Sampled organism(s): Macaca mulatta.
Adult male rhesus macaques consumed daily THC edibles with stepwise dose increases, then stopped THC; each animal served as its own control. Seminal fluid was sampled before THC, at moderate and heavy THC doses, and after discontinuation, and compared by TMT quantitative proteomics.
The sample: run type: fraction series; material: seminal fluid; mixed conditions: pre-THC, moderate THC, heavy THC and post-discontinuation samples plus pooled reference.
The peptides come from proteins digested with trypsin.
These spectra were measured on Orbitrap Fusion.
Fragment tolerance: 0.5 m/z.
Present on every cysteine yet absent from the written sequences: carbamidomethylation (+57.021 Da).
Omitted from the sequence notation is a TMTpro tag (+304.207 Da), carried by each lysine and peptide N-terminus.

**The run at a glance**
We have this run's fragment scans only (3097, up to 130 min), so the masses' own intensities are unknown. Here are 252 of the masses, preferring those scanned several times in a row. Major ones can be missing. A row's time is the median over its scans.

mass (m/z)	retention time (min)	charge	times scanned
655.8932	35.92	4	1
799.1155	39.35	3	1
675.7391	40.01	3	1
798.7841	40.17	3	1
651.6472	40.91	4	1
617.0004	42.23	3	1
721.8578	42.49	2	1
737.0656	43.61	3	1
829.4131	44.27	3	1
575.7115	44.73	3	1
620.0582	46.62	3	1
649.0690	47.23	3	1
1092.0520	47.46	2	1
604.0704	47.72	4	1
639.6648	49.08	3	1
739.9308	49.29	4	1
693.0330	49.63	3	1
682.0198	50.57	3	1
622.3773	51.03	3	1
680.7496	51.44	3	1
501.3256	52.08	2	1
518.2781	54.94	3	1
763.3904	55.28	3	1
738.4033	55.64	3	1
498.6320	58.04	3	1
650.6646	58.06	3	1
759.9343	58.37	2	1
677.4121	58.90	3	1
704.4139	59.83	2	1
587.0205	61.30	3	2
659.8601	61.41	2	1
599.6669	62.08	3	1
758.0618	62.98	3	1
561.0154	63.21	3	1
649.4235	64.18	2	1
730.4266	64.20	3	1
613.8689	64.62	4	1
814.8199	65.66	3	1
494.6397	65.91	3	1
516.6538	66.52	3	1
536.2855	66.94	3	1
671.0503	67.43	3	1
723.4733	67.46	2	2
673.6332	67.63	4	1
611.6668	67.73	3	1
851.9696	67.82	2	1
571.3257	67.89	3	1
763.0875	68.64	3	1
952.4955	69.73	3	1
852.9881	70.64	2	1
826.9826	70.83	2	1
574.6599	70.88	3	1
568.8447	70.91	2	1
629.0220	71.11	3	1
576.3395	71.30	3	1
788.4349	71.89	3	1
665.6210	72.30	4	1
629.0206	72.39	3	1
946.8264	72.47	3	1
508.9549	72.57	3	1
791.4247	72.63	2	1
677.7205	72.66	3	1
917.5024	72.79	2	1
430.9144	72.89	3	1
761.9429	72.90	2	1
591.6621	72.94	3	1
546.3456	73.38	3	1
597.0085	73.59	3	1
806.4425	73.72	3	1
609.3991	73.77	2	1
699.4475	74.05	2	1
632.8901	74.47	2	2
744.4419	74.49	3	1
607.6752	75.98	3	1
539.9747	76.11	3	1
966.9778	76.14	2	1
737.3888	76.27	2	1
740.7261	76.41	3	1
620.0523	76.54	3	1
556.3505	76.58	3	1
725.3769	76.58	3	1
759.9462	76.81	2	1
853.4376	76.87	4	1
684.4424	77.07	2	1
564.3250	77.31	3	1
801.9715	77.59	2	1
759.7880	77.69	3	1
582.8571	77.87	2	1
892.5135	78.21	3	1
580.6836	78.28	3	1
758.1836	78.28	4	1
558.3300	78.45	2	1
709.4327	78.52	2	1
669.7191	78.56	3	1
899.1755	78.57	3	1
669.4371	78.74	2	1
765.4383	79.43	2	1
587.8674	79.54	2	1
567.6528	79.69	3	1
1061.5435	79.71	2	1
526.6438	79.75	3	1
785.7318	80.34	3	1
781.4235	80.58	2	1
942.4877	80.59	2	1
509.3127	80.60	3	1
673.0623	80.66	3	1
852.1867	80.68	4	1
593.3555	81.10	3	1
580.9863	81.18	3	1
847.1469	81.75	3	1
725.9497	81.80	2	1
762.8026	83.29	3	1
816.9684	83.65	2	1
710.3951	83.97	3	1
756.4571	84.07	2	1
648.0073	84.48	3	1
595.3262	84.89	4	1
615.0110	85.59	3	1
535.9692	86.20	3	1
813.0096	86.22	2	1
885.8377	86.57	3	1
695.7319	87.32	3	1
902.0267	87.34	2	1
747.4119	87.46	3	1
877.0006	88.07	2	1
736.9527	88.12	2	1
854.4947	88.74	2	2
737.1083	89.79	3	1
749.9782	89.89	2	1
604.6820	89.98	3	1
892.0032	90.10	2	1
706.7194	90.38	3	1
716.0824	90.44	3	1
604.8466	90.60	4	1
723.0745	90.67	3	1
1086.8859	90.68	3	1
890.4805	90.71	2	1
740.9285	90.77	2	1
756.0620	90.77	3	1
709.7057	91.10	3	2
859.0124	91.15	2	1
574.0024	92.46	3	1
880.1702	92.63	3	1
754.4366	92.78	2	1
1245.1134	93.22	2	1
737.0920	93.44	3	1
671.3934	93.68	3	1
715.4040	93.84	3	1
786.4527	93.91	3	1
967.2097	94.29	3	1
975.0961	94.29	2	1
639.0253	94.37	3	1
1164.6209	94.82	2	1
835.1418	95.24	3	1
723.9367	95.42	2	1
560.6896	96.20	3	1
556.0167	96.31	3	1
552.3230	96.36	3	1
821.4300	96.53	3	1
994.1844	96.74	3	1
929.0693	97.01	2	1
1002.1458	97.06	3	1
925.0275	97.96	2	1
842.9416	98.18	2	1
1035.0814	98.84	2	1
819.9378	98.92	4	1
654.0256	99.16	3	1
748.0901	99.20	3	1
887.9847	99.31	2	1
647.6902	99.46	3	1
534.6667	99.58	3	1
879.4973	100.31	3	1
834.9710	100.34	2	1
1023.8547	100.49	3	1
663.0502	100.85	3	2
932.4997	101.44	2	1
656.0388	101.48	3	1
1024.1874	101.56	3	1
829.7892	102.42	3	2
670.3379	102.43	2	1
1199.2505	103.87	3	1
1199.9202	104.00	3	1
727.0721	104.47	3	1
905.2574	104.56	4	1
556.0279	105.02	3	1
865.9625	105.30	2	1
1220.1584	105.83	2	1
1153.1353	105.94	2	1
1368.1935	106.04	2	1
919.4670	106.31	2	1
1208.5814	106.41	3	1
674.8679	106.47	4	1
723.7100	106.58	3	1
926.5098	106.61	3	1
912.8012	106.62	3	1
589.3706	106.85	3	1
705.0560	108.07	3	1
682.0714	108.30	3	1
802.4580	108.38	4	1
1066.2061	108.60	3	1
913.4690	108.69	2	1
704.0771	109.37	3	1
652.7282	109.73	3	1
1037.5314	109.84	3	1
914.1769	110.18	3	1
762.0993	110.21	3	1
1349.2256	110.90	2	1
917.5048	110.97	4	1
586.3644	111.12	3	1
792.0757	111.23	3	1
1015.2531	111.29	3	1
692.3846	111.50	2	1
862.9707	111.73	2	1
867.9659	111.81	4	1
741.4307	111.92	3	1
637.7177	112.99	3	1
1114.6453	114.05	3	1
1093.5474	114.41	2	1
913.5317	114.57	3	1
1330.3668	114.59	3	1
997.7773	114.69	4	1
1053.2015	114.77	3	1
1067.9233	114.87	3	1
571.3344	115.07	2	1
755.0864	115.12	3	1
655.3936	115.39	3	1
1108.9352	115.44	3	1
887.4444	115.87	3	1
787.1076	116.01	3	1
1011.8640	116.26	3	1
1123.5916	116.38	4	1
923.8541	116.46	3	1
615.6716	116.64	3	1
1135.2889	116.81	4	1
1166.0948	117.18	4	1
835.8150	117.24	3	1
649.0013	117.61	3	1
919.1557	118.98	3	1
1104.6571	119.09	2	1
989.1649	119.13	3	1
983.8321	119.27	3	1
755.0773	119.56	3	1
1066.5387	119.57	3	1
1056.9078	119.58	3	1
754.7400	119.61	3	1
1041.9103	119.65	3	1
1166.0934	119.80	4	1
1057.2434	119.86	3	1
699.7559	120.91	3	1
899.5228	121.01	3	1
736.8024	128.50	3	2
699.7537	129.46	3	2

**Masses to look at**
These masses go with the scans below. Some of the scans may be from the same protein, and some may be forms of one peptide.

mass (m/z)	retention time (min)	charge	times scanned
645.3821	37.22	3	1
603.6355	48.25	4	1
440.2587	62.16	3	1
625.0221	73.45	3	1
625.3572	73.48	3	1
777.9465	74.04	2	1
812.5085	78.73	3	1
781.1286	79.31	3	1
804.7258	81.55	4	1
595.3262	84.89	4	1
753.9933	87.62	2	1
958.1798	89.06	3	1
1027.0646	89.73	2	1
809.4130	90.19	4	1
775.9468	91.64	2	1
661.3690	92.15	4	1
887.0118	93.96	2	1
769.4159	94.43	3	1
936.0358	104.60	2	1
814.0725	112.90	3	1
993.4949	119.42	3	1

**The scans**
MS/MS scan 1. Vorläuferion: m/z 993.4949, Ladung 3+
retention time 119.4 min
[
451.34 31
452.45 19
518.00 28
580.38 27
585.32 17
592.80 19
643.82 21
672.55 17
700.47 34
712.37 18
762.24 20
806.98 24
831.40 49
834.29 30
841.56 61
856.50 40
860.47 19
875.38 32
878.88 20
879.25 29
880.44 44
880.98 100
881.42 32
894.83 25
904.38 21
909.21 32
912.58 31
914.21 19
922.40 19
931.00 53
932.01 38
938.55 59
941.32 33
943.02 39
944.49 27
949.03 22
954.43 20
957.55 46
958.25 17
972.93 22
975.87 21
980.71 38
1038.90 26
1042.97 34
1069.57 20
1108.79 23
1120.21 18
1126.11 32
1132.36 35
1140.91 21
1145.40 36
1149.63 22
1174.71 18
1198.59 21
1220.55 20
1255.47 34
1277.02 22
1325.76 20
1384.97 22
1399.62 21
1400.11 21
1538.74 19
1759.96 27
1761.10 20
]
Candidates:
* ESIMFMQN[+0.9840]LDFVTEFCTEK (prob. 0.65)
* ESIMFMQ[+0.9840]NLDFVTEFCTEK (prob. 0.10)
* none of these (prob. 0.25)
Annotation, taking the likeliest candidate: 451.34 = y1 | 580.38 = y2 | 700.47 = b9++ | 831.40 = b11++ | 841.56 = y4 | 880.98 = b12++ | 904.38 = y12++ | 912.58 = b5 | 1069.57 = b15++ | 1149.63 = b16++ | 1399.62 = b9

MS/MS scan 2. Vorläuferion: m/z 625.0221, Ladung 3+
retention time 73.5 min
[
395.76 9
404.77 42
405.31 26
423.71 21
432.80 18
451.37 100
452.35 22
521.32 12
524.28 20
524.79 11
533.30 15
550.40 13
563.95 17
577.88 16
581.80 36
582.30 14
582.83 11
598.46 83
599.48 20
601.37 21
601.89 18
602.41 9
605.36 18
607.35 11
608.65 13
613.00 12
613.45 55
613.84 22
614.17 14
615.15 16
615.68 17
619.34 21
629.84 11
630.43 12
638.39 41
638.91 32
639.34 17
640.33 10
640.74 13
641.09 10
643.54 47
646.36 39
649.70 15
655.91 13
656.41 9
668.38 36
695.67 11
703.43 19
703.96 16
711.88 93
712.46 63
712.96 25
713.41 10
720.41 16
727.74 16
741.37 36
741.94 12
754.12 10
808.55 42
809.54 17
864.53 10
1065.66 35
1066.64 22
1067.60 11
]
Candidates:
* VQCTASNPLFK (prob. 0.90)
Annotation: 432.80 = b5++ | 451.37 = y1 | 452.35 = y1 iso1 | 533.30 = b7++ | 581.80 = b8++ | 598.46 = y2 | 599.48 = y2 iso1 | 619.34 = precursor-H2O+++ | 638.39 = b9++ | 711.88 = b10++ | 808.55 = y4 | 809.54 = y4 iso1 | 864.53 = b5 | 1065.66 = b7 | 1066.64 = b7 iso1

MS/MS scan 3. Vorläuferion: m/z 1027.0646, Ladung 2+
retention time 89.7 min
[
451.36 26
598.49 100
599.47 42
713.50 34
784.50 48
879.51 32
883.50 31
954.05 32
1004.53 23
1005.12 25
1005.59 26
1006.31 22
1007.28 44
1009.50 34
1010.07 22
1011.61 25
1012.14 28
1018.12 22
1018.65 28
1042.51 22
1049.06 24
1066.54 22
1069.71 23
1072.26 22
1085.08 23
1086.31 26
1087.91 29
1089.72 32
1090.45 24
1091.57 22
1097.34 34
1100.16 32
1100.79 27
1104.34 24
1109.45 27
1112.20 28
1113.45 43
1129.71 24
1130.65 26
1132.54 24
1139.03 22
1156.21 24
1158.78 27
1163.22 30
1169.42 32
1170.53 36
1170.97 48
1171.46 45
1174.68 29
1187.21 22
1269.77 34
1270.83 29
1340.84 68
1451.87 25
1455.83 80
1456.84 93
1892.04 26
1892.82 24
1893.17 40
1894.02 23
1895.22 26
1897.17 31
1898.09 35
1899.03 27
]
Candidates:
* PSINYYQVADFK (prob. 0.99)
Annotation: 451.36 = y1 | 598.49 = y2 | 599.47 = y2 iso1 | 713.50 = y3 | 784.50 = y4 | 879.51 = b5 | 883.50 = y5 | 1011.61 = y6 | 1018.12 = precursor-H2O++ | 1042.51 = b6 | 1174.68 = y7 | 1269.77 = b8 | 1270.83 = b8 iso1 | 1340.84 = b9 | 1451.87 = y9 | 1455.83 = b10

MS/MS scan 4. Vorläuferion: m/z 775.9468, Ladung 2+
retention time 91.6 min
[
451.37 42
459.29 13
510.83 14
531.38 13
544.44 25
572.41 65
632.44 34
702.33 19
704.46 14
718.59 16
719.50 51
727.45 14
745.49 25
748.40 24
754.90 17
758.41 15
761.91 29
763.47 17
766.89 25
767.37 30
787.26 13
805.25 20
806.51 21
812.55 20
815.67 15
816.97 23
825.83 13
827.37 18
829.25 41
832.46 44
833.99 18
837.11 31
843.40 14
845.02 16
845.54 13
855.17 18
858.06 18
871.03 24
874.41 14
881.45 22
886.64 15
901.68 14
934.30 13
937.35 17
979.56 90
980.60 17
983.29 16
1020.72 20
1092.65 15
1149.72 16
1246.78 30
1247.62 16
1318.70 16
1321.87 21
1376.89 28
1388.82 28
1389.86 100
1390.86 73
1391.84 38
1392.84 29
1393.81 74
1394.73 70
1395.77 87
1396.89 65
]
Candidates:
* PGLFSLTLNER (prob. 0.99)
Annotation: 459.29 = b2 | 531.38 = y4 | 544.44 = a3 | 572.41 = b3 | 632.44 = y5 | 719.50 = b4 | 727.45 = y6-H2O | 745.49 = y6 | 766.89 = precursor-H2O++ | 806.51 = b5 | 832.46 = y7 | 901.68 = b6-H2O | 979.56 = y8 | 980.60 = y8 iso1 | 1020.72 = b7 | 1092.65 = y9 | 1149.72 = y10 | 1376.89 = b10

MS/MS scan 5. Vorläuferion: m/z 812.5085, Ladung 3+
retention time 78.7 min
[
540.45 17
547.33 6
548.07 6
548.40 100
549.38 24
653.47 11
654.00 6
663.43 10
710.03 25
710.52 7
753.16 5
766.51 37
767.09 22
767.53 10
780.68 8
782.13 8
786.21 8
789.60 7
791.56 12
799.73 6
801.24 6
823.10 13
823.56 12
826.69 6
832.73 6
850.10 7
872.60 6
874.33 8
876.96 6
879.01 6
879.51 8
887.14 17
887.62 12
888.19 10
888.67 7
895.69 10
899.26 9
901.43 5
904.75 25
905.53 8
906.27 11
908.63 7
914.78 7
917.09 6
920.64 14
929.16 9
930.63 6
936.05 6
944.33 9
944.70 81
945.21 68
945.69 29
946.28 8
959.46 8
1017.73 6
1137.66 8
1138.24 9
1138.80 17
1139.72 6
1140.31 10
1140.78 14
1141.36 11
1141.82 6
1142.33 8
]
Candidates:
* TIQKPEIILQDPK (prob. 0.99)
Annotation: 540.45 = b4++ | 548.40 = y2 | 549.38 = y2 iso1 | 653.47 = b6++ | 663.43 = y3 | 710.03 = b7++ | 766.51 = b8++ | 791.56 = y4 | 823.10 = b9++ | 887.14 = b10++ | 904.75 = y5 | 944.70 = b11++ | 959.46 = y11++ | 1017.73 = y6

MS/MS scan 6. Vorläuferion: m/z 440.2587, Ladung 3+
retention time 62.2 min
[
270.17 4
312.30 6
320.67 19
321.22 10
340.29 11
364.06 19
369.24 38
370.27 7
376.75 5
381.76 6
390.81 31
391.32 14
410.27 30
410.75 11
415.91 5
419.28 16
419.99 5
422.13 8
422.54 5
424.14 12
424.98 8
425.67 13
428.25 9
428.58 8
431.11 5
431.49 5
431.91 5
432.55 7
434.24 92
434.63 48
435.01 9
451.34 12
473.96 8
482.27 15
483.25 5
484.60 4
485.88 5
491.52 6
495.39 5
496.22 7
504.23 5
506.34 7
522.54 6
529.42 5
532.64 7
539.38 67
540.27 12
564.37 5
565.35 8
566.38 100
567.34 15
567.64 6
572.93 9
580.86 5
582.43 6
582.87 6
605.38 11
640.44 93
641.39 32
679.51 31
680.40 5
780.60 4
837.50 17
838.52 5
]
Candidates:
* NFLTGLGHR (prob. 0.99)
Annotation: 270.17 = y5++ | 320.67 = y6++ | 369.24 = y3 | 370.27 = y3 iso1 | 390.81 = b4++ | 410.27 = b5-H2O++ | 419.28 = b1 | 434.24 = precursor-H2O+++ | 482.27 = y4 | 483.25 = y4 iso1 | 539.38 = y5 | 540.27 = y5 iso1 | 566.38 = b2 | 567.34 = b2 iso1 | 572.93 = b8++ | 640.44 = y6 | 641.39 = y6 iso1 | 679.51 = b3 | 680.40 = b3 iso1 | 780.60 = b4 | 837.50 = b5 | 838.52 = b5 iso1

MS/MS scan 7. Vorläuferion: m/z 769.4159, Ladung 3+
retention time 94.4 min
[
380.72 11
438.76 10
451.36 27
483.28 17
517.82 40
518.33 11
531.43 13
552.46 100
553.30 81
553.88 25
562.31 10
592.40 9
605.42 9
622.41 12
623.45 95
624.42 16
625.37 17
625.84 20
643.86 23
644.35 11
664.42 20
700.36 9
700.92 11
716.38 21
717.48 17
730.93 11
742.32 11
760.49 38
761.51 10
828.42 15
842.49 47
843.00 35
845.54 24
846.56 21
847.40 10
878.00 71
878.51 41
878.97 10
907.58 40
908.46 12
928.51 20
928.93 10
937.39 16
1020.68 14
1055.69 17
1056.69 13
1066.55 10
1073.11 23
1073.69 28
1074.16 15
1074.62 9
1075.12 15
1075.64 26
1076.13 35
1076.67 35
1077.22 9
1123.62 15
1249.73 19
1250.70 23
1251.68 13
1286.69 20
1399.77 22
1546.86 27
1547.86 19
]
Candidates:
* EMVTEASAYLFHATK (prob. 0.99)
Annotation: 451.36 = y1 | 517.82 = b7-H2O++ | 552.46 = y2 | 562.31 = b8++ | 592.40 = y7++ | 605.42 = y3-H2O | 623.45 = y3 | 624.42 = y3 iso1 | 625.37 = y14+++ | 643.86 = b9++ | 664.42 = b3 | 700.36 = b10++ | 760.49 = y4 | 761.51 = y4 iso1 | 842.49 = b12++ | 878.00 = b13++ | 907.58 = y5 | 908.46 = y5 iso1 | 937.39 = y14++ | 1020.68 = y6 | 1123.62 = b8 | 1286.69 = b9 | 1399.77 = b10 | 1546.86 = b11 | 1547.86 = b11 iso1

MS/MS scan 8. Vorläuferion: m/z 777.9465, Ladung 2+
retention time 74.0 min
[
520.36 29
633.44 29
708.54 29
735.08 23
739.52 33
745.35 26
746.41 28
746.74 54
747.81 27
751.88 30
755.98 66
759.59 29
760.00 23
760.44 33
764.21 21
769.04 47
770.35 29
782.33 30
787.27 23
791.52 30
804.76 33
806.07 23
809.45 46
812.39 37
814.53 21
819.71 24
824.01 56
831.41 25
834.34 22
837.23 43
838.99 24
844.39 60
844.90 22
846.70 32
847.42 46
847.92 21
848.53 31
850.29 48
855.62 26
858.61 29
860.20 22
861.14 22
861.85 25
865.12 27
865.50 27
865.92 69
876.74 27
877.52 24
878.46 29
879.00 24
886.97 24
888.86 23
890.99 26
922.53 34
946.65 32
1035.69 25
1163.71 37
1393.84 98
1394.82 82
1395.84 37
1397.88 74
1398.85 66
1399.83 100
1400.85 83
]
Candidates:
* SQLLTVTMTTR (prob. 0.90)
Annotation: 520.36 = b2 | 633.44 = b3 | 708.54 = y6 | 746.41 = b4 | 769.04 = precursor-H2O++ | 809.45 = y7 | 847.42 = b5 | 922.53 = y8 | 946.65 = b6 | 1035.69 = y9 | 1163.71 = y10

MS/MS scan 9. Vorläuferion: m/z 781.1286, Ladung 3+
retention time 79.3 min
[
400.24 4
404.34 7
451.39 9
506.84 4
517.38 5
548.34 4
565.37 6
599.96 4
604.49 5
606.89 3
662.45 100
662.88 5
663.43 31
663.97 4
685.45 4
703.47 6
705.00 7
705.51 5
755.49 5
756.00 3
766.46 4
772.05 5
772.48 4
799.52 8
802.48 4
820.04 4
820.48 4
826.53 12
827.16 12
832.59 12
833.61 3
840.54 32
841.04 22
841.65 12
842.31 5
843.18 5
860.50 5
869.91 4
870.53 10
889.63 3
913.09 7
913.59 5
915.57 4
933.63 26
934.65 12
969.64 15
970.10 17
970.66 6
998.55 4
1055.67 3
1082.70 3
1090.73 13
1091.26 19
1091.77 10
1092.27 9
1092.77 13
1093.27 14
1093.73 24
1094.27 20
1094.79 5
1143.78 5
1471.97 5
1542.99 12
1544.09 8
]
Candidates:
* VLSVETPLSIQAHPNK (prob. 0.99)
Annotation: 404.34 = b1 | 451.39 = y1 | 517.38 = b2 | 565.37 = y2 | 599.96 = y8++ | 604.49 = b3 | 606.89 = b9-H2O++ | 662.45 = y3 | 685.45 = b4-H2O | 703.47 = b4 | 705.00 = y10++ | 755.49 = y11++ | 772.05 = b12++ | 799.52 = y4 | 820.04 = y12++ | 832.59 = b5 | 833.61 = b5 iso1 | 840.54 = b13++ | 870.53 = y5 | 913.09 = y14++ | 915.57 = b6-H2O | 933.63 = b6 | 934.65 = b6 iso1 | 969.64 = y15++ | 998.55 = y6 | 1093.73 = y7-H2O | 1143.78 = b8 | 1471.97 = b11 | 1542.99 = b12 | 1544.09 = b12 iso1

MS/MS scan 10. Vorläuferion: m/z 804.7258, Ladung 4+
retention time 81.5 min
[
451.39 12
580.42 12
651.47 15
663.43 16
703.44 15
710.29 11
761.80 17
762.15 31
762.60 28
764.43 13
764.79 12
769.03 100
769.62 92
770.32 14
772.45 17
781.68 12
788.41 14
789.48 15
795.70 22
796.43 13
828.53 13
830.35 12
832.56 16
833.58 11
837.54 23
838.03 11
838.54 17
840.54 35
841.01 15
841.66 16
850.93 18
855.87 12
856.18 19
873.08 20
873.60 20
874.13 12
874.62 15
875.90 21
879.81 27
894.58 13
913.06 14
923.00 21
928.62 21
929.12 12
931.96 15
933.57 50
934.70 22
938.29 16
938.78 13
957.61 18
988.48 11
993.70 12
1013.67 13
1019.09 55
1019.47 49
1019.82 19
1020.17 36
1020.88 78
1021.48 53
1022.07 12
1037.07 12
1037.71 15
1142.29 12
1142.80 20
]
Against scan 9, the neutral mass is about 874.51 Da heavier. The peaks in common include scan 9's b4, b5, b6, b13++ and y1. Moved by the same mass, divided by the ion's charge: scan 9's y8++ to 1037.07 (y13++ here), y10++ to 1142.29 (y15++ here).
Candidates:
* VLSVETPLSIQAHPNKELAEK (prob. 0.99)
Annotation: 451.39 = y1 | 580.42 = y2 | 651.47 = y3 | 703.44 = b4 | 762.15 = y15+++ | 764.43 = y4 | 769.03 = y8++ | 832.56 = b5 | 840.54 = b13++ | 873.08 = y10++ | 933.57 = b6 | 934.70 = b6 iso1 | 993.70 = y12++ | 1037.07 = y13++ | 1142.29 = y15++

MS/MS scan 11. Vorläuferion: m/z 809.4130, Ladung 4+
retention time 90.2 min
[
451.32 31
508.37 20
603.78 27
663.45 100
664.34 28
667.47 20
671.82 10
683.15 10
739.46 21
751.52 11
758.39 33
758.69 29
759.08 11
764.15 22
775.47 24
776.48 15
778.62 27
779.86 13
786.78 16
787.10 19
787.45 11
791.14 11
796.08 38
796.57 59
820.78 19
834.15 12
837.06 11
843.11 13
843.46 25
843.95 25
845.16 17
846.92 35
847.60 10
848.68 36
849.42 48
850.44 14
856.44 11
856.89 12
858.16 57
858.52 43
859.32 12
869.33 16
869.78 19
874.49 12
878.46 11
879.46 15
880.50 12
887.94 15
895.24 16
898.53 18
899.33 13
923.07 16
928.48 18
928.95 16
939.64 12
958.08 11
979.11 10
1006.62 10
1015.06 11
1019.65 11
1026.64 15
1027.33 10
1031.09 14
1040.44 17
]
Candidates:
* IQNDCRDPPDYWTIHGLWPDK (prob. 0.99)
Annotation: 451.32 = y1 | 663.45 = y3 | 664.34 = y3 iso1 | 758.69 = b10++ or b16+++ | 775.47 = b4 | 776.48 = b4 iso1 | 796.08 = b17+++ | 849.42 = y4 | 850.44 = y4 iso1 | 858.16 = b18+++ | 1015.06 = y14++ | 1019.65 = y6

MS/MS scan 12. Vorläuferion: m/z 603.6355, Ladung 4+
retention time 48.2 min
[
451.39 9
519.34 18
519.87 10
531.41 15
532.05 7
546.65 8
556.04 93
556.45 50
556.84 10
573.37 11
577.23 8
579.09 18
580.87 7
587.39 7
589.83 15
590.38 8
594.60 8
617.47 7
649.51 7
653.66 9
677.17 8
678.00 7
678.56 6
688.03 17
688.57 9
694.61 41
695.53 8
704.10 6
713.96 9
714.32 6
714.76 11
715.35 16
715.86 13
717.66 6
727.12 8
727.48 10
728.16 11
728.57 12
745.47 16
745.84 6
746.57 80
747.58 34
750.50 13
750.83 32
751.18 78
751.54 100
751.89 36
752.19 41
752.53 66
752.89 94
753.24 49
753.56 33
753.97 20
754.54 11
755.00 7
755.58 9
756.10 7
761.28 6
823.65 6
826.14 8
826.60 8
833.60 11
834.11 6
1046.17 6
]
Candidates:
* GQDKPVKPPTK (prob. 0.95)
Annotation: 451.39 = y1 | 519.34 = b4++ | 556.04 = b7+++ | 587.39 = b3-H2O | 589.83 = y5++ | 617.47 = b6++ | 649.51 = y3 | 688.03 = y7++ | 746.57 = y4 | 747.58 = y4 iso1 | 833.60 = b7++

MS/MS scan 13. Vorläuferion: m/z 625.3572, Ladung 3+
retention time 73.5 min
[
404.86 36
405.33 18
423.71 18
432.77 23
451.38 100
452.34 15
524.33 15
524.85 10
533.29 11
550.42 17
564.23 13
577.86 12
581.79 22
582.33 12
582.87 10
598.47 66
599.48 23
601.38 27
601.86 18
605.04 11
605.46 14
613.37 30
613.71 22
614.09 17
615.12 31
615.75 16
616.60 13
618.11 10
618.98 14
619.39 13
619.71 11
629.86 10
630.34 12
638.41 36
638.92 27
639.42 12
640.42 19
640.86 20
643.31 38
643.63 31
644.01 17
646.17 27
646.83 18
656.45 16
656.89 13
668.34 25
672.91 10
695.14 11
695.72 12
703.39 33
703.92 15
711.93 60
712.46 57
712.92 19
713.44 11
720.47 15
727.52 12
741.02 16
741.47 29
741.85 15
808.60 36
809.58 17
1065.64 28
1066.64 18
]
Candidates:
* VQCTASNPLFK at M+1 (prob. 0.65)
* none of these (prob. 0.35)
Annotation: 404.86 = y4++ | 432.77 = b5++ | 451.38 = y1 | 452.34 = y1 iso1 | 533.29 = b7++ | 598.47 = y2 | 599.48 = y2 iso1 | 638.41 = b9++ | 711.93 = b10++ | 808.60 = y4 | 809.58 = y4 iso1 | 1065.64 = b7 | 1066.64 = b7 iso1

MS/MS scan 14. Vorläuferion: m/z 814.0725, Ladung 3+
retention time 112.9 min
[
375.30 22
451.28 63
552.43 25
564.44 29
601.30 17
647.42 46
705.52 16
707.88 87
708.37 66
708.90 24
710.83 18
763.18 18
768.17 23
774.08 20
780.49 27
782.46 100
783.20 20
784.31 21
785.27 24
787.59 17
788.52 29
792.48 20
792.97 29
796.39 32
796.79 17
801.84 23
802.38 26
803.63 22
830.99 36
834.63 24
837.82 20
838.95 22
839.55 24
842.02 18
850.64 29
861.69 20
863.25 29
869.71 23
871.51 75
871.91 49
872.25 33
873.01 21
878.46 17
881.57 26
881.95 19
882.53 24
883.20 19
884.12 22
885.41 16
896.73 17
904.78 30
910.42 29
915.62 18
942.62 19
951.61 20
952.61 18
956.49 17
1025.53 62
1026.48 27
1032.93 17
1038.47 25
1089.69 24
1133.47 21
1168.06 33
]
Candidates:
* WGVFDEYNVDQPFYISR at M+1 (prob. 0.90)
Annotation: 375.30 = y3 | 647.42 = b3 | 707.88 = b9++ | 782.46 = y6 | 910.42 = y7 | 942.62 = b13-H2O++ | 951.61 = b13++ | 1025.53 = y8 | 1026.48 = y8 iso1 | 1032.93 = b14++ | 1038.47 = b6 | 1089.69 = b15++

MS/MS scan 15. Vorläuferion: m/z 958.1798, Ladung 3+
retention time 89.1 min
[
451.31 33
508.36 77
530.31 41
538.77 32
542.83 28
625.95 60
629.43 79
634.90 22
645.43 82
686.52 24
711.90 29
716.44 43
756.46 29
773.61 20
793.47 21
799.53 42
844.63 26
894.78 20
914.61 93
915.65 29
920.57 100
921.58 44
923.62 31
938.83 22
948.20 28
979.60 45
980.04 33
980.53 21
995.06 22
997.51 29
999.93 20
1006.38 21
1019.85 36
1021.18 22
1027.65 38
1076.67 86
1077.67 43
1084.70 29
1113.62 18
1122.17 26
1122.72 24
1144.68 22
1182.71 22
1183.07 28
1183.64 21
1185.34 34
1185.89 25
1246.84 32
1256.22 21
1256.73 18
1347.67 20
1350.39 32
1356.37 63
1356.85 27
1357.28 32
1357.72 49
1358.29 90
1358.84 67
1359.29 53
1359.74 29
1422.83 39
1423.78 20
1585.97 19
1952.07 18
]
Candidates:
* GPAVGIDLGTTYSCVGVFQHGK at M+1 (prob. 0.60)
* none of these (prob. 0.40)
Annotation: 451.31 = y1 | 508.36 = y2 | 530.31 = b3 | 538.77 = y7++ | 542.83 = b9++ | 629.43 = b4 | 634.90 = b11-H2O++ | 645.43 = y3 | 686.52 = b5 | 711.90 = y10++ | 716.44 = b12-H2O++ | 756.46 = y4-NH3 | 773.61 = y4 | 793.47 = y11++ | 799.53 = b6 | 894.78 = y13++ | 914.61 = b7 | 915.65 = b7 iso1 | 920.57 = y5 | 921.58 = y5 iso1 | 979.60 = y15++ | 1027.65 = b8 | 1076.67 = y7 | 1077.67 = y7 iso1 | 1084.70 = b9 | 1122.17 = y18++ | 1183.07 = b20++ | 1422.83 = y10 | 1423.78 = y10 iso1 | 1585.97 = y11 | 1952.07 = b17

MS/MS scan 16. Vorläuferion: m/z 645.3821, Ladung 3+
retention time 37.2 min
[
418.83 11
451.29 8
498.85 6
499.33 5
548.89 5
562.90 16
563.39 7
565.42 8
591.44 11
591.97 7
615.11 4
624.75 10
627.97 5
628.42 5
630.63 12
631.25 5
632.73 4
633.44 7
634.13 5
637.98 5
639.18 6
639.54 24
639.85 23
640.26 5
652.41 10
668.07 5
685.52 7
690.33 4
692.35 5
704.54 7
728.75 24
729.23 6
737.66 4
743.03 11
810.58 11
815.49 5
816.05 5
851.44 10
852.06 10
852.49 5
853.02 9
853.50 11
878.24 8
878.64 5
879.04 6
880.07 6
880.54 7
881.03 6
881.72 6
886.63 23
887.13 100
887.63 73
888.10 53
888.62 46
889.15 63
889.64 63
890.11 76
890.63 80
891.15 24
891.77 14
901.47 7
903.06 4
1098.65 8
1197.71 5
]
Candidates:
* KVCQGTSNK (prob. 0.90)
Annotation: 418.83 = b2++ | 451.29 = y1 | 562.90 = b4++ | 565.42 = y2 | 591.44 = b5++ | 639.54 = precursor-H2O+++ | 652.41 = y3 | 685.52 = b7++ | 737.66 = b1 | 810.58 = y5 | 1098.65 = y7 | 1197.71 = y8

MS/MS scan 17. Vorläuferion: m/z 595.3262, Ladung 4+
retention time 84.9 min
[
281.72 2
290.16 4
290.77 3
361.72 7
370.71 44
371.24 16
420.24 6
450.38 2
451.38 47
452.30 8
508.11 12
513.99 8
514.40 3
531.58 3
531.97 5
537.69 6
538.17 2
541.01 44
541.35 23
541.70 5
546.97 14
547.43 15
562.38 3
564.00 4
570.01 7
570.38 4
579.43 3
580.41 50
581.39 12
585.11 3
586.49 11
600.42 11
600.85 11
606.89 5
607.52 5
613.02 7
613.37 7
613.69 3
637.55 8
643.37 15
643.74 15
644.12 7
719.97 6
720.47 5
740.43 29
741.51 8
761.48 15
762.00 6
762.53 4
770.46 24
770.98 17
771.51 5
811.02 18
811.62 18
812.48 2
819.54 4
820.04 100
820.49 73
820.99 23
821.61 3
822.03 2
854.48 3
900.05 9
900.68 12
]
Candidates:
* LIMVQHWPETVCEK (prob. 0.99)
Annotation: 370.71 = y3++ | 451.38 = y1 | 452.30 = y1 iso1 | 513.99 = b6++ | 562.38 = y2-H2O | 580.41 = y2 | 581.39 = y2 iso1 | 606.89 = b7++ | 719.97 = b9++ | 740.43 = y3 | 741.51 = y3 iso1 | 761.48 = b4 | 770.46 = b10++ | 811.02 = b11-H2O++ | 820.04 = b11++ | 900.05 = b12++

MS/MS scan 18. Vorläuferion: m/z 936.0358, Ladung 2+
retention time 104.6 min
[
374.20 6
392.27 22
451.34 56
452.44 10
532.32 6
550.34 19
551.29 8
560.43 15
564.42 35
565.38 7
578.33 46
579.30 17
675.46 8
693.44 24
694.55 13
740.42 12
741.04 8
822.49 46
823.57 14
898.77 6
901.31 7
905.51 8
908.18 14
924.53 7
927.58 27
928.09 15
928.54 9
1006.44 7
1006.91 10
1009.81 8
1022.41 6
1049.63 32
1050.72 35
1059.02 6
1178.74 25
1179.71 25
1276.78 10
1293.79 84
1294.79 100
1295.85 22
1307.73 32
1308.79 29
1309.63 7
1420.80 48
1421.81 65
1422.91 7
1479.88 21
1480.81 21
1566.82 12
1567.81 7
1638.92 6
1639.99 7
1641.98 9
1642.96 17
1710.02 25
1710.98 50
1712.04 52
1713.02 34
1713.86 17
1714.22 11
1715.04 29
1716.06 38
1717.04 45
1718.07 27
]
Candidates:
* SWPFNLEEIK (prob. 0.99)
Annotation: 392.27 = b1 | 451.34 = y1 | 452.44 = y1 iso1 | 550.34 = a2 | 560.43 = b2-H2O | 564.42 = y2 | 565.38 = y2 iso1 | 578.33 = b2 | 579.30 = b2 iso1 | 693.44 = y3 | 694.55 = y3 iso1 | 740.42 = y9++ | 822.49 = y4 or b4 | 1049.63 = y6 | 1178.74 = y7-H2O or b7 | 1179.71 = y7-NH3 | 1276.78 = y8-NH3 | 1293.79 = y8 | 1307.73 = b8 | 1308.79 = b8 iso1 | 1420.80 = b9 | 1479.88 = y9 | 1480.81 = y9 iso1

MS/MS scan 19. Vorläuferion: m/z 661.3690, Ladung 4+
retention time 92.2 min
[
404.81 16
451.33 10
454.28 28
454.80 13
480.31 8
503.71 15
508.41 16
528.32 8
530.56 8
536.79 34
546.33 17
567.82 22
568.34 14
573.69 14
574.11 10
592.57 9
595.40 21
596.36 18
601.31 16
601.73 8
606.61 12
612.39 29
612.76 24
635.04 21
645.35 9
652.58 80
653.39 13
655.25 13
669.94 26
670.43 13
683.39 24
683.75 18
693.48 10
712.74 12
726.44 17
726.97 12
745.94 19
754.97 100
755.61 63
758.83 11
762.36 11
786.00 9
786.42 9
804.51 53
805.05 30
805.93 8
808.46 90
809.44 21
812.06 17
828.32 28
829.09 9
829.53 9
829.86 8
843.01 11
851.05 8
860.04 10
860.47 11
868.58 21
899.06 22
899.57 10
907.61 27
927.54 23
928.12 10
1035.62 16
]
Candidates:
* GPSFDVQVGLHELLGHGSGK (prob. 0.99)
Annotation: 451.33 = y1 | 480.31 = y7++ | 508.41 = y2 | 528.32 = b3-H2O | 536.79 = y13+++ or y8++ | 546.33 = b3 | 595.40 = y3 | 601.73 = y9++ | 652.58 = y4 | 653.39 = y4 iso1 | 669.94 = y10++ | 693.48 = b4 | 726.44 = y11++ | 754.97 = y12++ | 786.00 = b12++ | 804.51 = y13++ | 808.46 = b5 | 809.44 = b5 iso1 | 868.58 = y14++ | 899.06 = b14++ | 907.61 = b6 | 927.54 = b15++ | 1035.62 = b7

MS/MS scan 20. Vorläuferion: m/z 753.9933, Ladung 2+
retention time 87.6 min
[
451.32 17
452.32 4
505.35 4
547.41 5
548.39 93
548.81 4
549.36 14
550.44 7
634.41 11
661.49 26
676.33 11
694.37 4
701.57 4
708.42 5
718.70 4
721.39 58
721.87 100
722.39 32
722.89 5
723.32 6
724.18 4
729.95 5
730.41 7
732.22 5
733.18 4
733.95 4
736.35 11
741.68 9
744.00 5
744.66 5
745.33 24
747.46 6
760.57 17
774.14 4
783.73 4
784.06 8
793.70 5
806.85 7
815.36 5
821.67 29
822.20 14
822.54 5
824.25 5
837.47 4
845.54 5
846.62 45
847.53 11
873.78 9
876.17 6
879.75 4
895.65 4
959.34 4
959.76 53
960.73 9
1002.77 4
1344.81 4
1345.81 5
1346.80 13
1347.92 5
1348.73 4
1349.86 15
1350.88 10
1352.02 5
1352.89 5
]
Candidates:
* SIELVLPK (prob. 0.99)
Annotation: 451.32 = y1 | 452.32 = y1 iso1 | 505.35 = b2 | 548.39 = y2 | 634.41 = b3 | 661.49 = y3 | 745.33 = precursor-H2O++ | 747.46 = b4 | 760.57 = y4 | 846.62 = b5 | 847.53 = b5 iso1 | 873.78 = y5 | 959.76 = b6 | 960.73 = b6 iso1 | 1002.77 = y6

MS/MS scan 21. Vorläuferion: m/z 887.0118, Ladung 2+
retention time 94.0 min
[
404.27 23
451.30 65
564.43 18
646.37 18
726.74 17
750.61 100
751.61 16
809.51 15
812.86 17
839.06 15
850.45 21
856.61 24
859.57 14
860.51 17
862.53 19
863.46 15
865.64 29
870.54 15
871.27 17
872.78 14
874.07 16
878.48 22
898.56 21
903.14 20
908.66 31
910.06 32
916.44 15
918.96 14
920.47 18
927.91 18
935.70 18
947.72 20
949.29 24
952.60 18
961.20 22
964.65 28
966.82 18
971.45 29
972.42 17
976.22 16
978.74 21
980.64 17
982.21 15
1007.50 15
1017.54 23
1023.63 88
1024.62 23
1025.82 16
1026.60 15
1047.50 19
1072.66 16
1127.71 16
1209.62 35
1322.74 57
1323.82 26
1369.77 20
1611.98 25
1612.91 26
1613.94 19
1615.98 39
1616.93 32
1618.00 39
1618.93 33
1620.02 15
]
Candidates:
* VQNYVDWIK (prob. 0.99)
Annotation: 404.27 = b1 | 451.30 = y1 | 564.43 = y2 | 646.37 = b3 | 750.61 = y3 | 751.61 = y3 iso1 | 809.51 = b4 | 865.64 = y4 | 908.66 = b5 | 964.65 = y5 | 1023.63 = b6 | 1024.62 = b6 iso1 | 1127.71 = y6 | 1209.62 = b7 | 1322.74 = b8 | 1323.82 = b8 iso1 | 1369.77 = y8

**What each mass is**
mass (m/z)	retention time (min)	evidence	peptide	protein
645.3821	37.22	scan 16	KVCQGTSNK	EGFR
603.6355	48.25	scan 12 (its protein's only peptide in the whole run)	GQDKPVKPPTK	CAST (rests on one peptide)
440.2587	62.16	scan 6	NFLTGLGHR	DEFB1
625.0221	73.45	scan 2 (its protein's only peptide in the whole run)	VQCTASNPLFK	CD58 (rests on one peptide)
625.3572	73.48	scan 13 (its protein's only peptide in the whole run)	VQCTASNPLFK at M+1 (uncertain)	CD58, if the peptide is right (rests on one peptide)
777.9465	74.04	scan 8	SQLLTVTMTTR	VWFA domain-containing protein (F6Q2F7)
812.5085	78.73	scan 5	TIQKPEIILQDPK	VWFA domain-containing protein (F6Q2F7)
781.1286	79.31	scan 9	VLSVETPLSIQAHPNK	MPI
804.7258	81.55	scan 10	VLSVETPLSIQAHPNKELAEK	MPI
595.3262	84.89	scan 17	LIMVQHWPETVCEK	RNASET2
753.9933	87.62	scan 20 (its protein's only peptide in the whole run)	SIELVLPK	ARRDC5 (rests on one peptide)
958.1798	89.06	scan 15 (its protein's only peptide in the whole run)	GPAVGIDLGTTYSCVGVFQHGK at M+1 (uncertain)	HSPA8, if the peptide is right (rests on one peptide)
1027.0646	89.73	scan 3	PSINYYQVADFK	RNASET2
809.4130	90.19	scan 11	IQNDCRDPPDYWTIHGLWPDK	RNASET2
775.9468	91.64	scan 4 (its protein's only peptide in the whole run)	PGLFSLTLNER	ASAH1 (rests on one peptide)
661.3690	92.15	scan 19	GPSFDVQVGLHELLGHGSGK	DPP3
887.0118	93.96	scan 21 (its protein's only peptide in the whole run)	VQNYVDWIK	C1S (rests on one peptide)
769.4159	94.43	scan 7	EMVTEASAYLFHATK	VWFA domain-containing protein (F6Q2F7)
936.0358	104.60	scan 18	SWPFNLEEIK	RNASET2
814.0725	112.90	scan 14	WGVFDEYNVDQPFYISR at M+1	VWFA domain-containing protein (F6Q2F7)
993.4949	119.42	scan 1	ESIMFMQN[+0.9840]LDFVTEFCTEK (uncertain)	VWFA domain-containing protein (F6Q2F7), if the peptide is right

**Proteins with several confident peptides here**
- Scans 3, 11, 17 and 18: 4 peptides of Ribonuclease T2 (RNASET2, F7ASF6). These scans cover residues 37-71, 78-87 and 158-169 of its 256 residues.
- Scans 5, 7, 8 and 14: 4 peptides of VWFA domain-containing protein (LOC715292, F6Q2F7). These scans cover residues 95-109, 203-219, 566-578 and 621-631 of its 944 residues. Scan 1 may belong here too.
- Scans 9 and 10: 2 peptides of Mannose-6-phosphate isomerase (MPI, G7MYC5). These scans cover residues 100-120 of its 423 residues.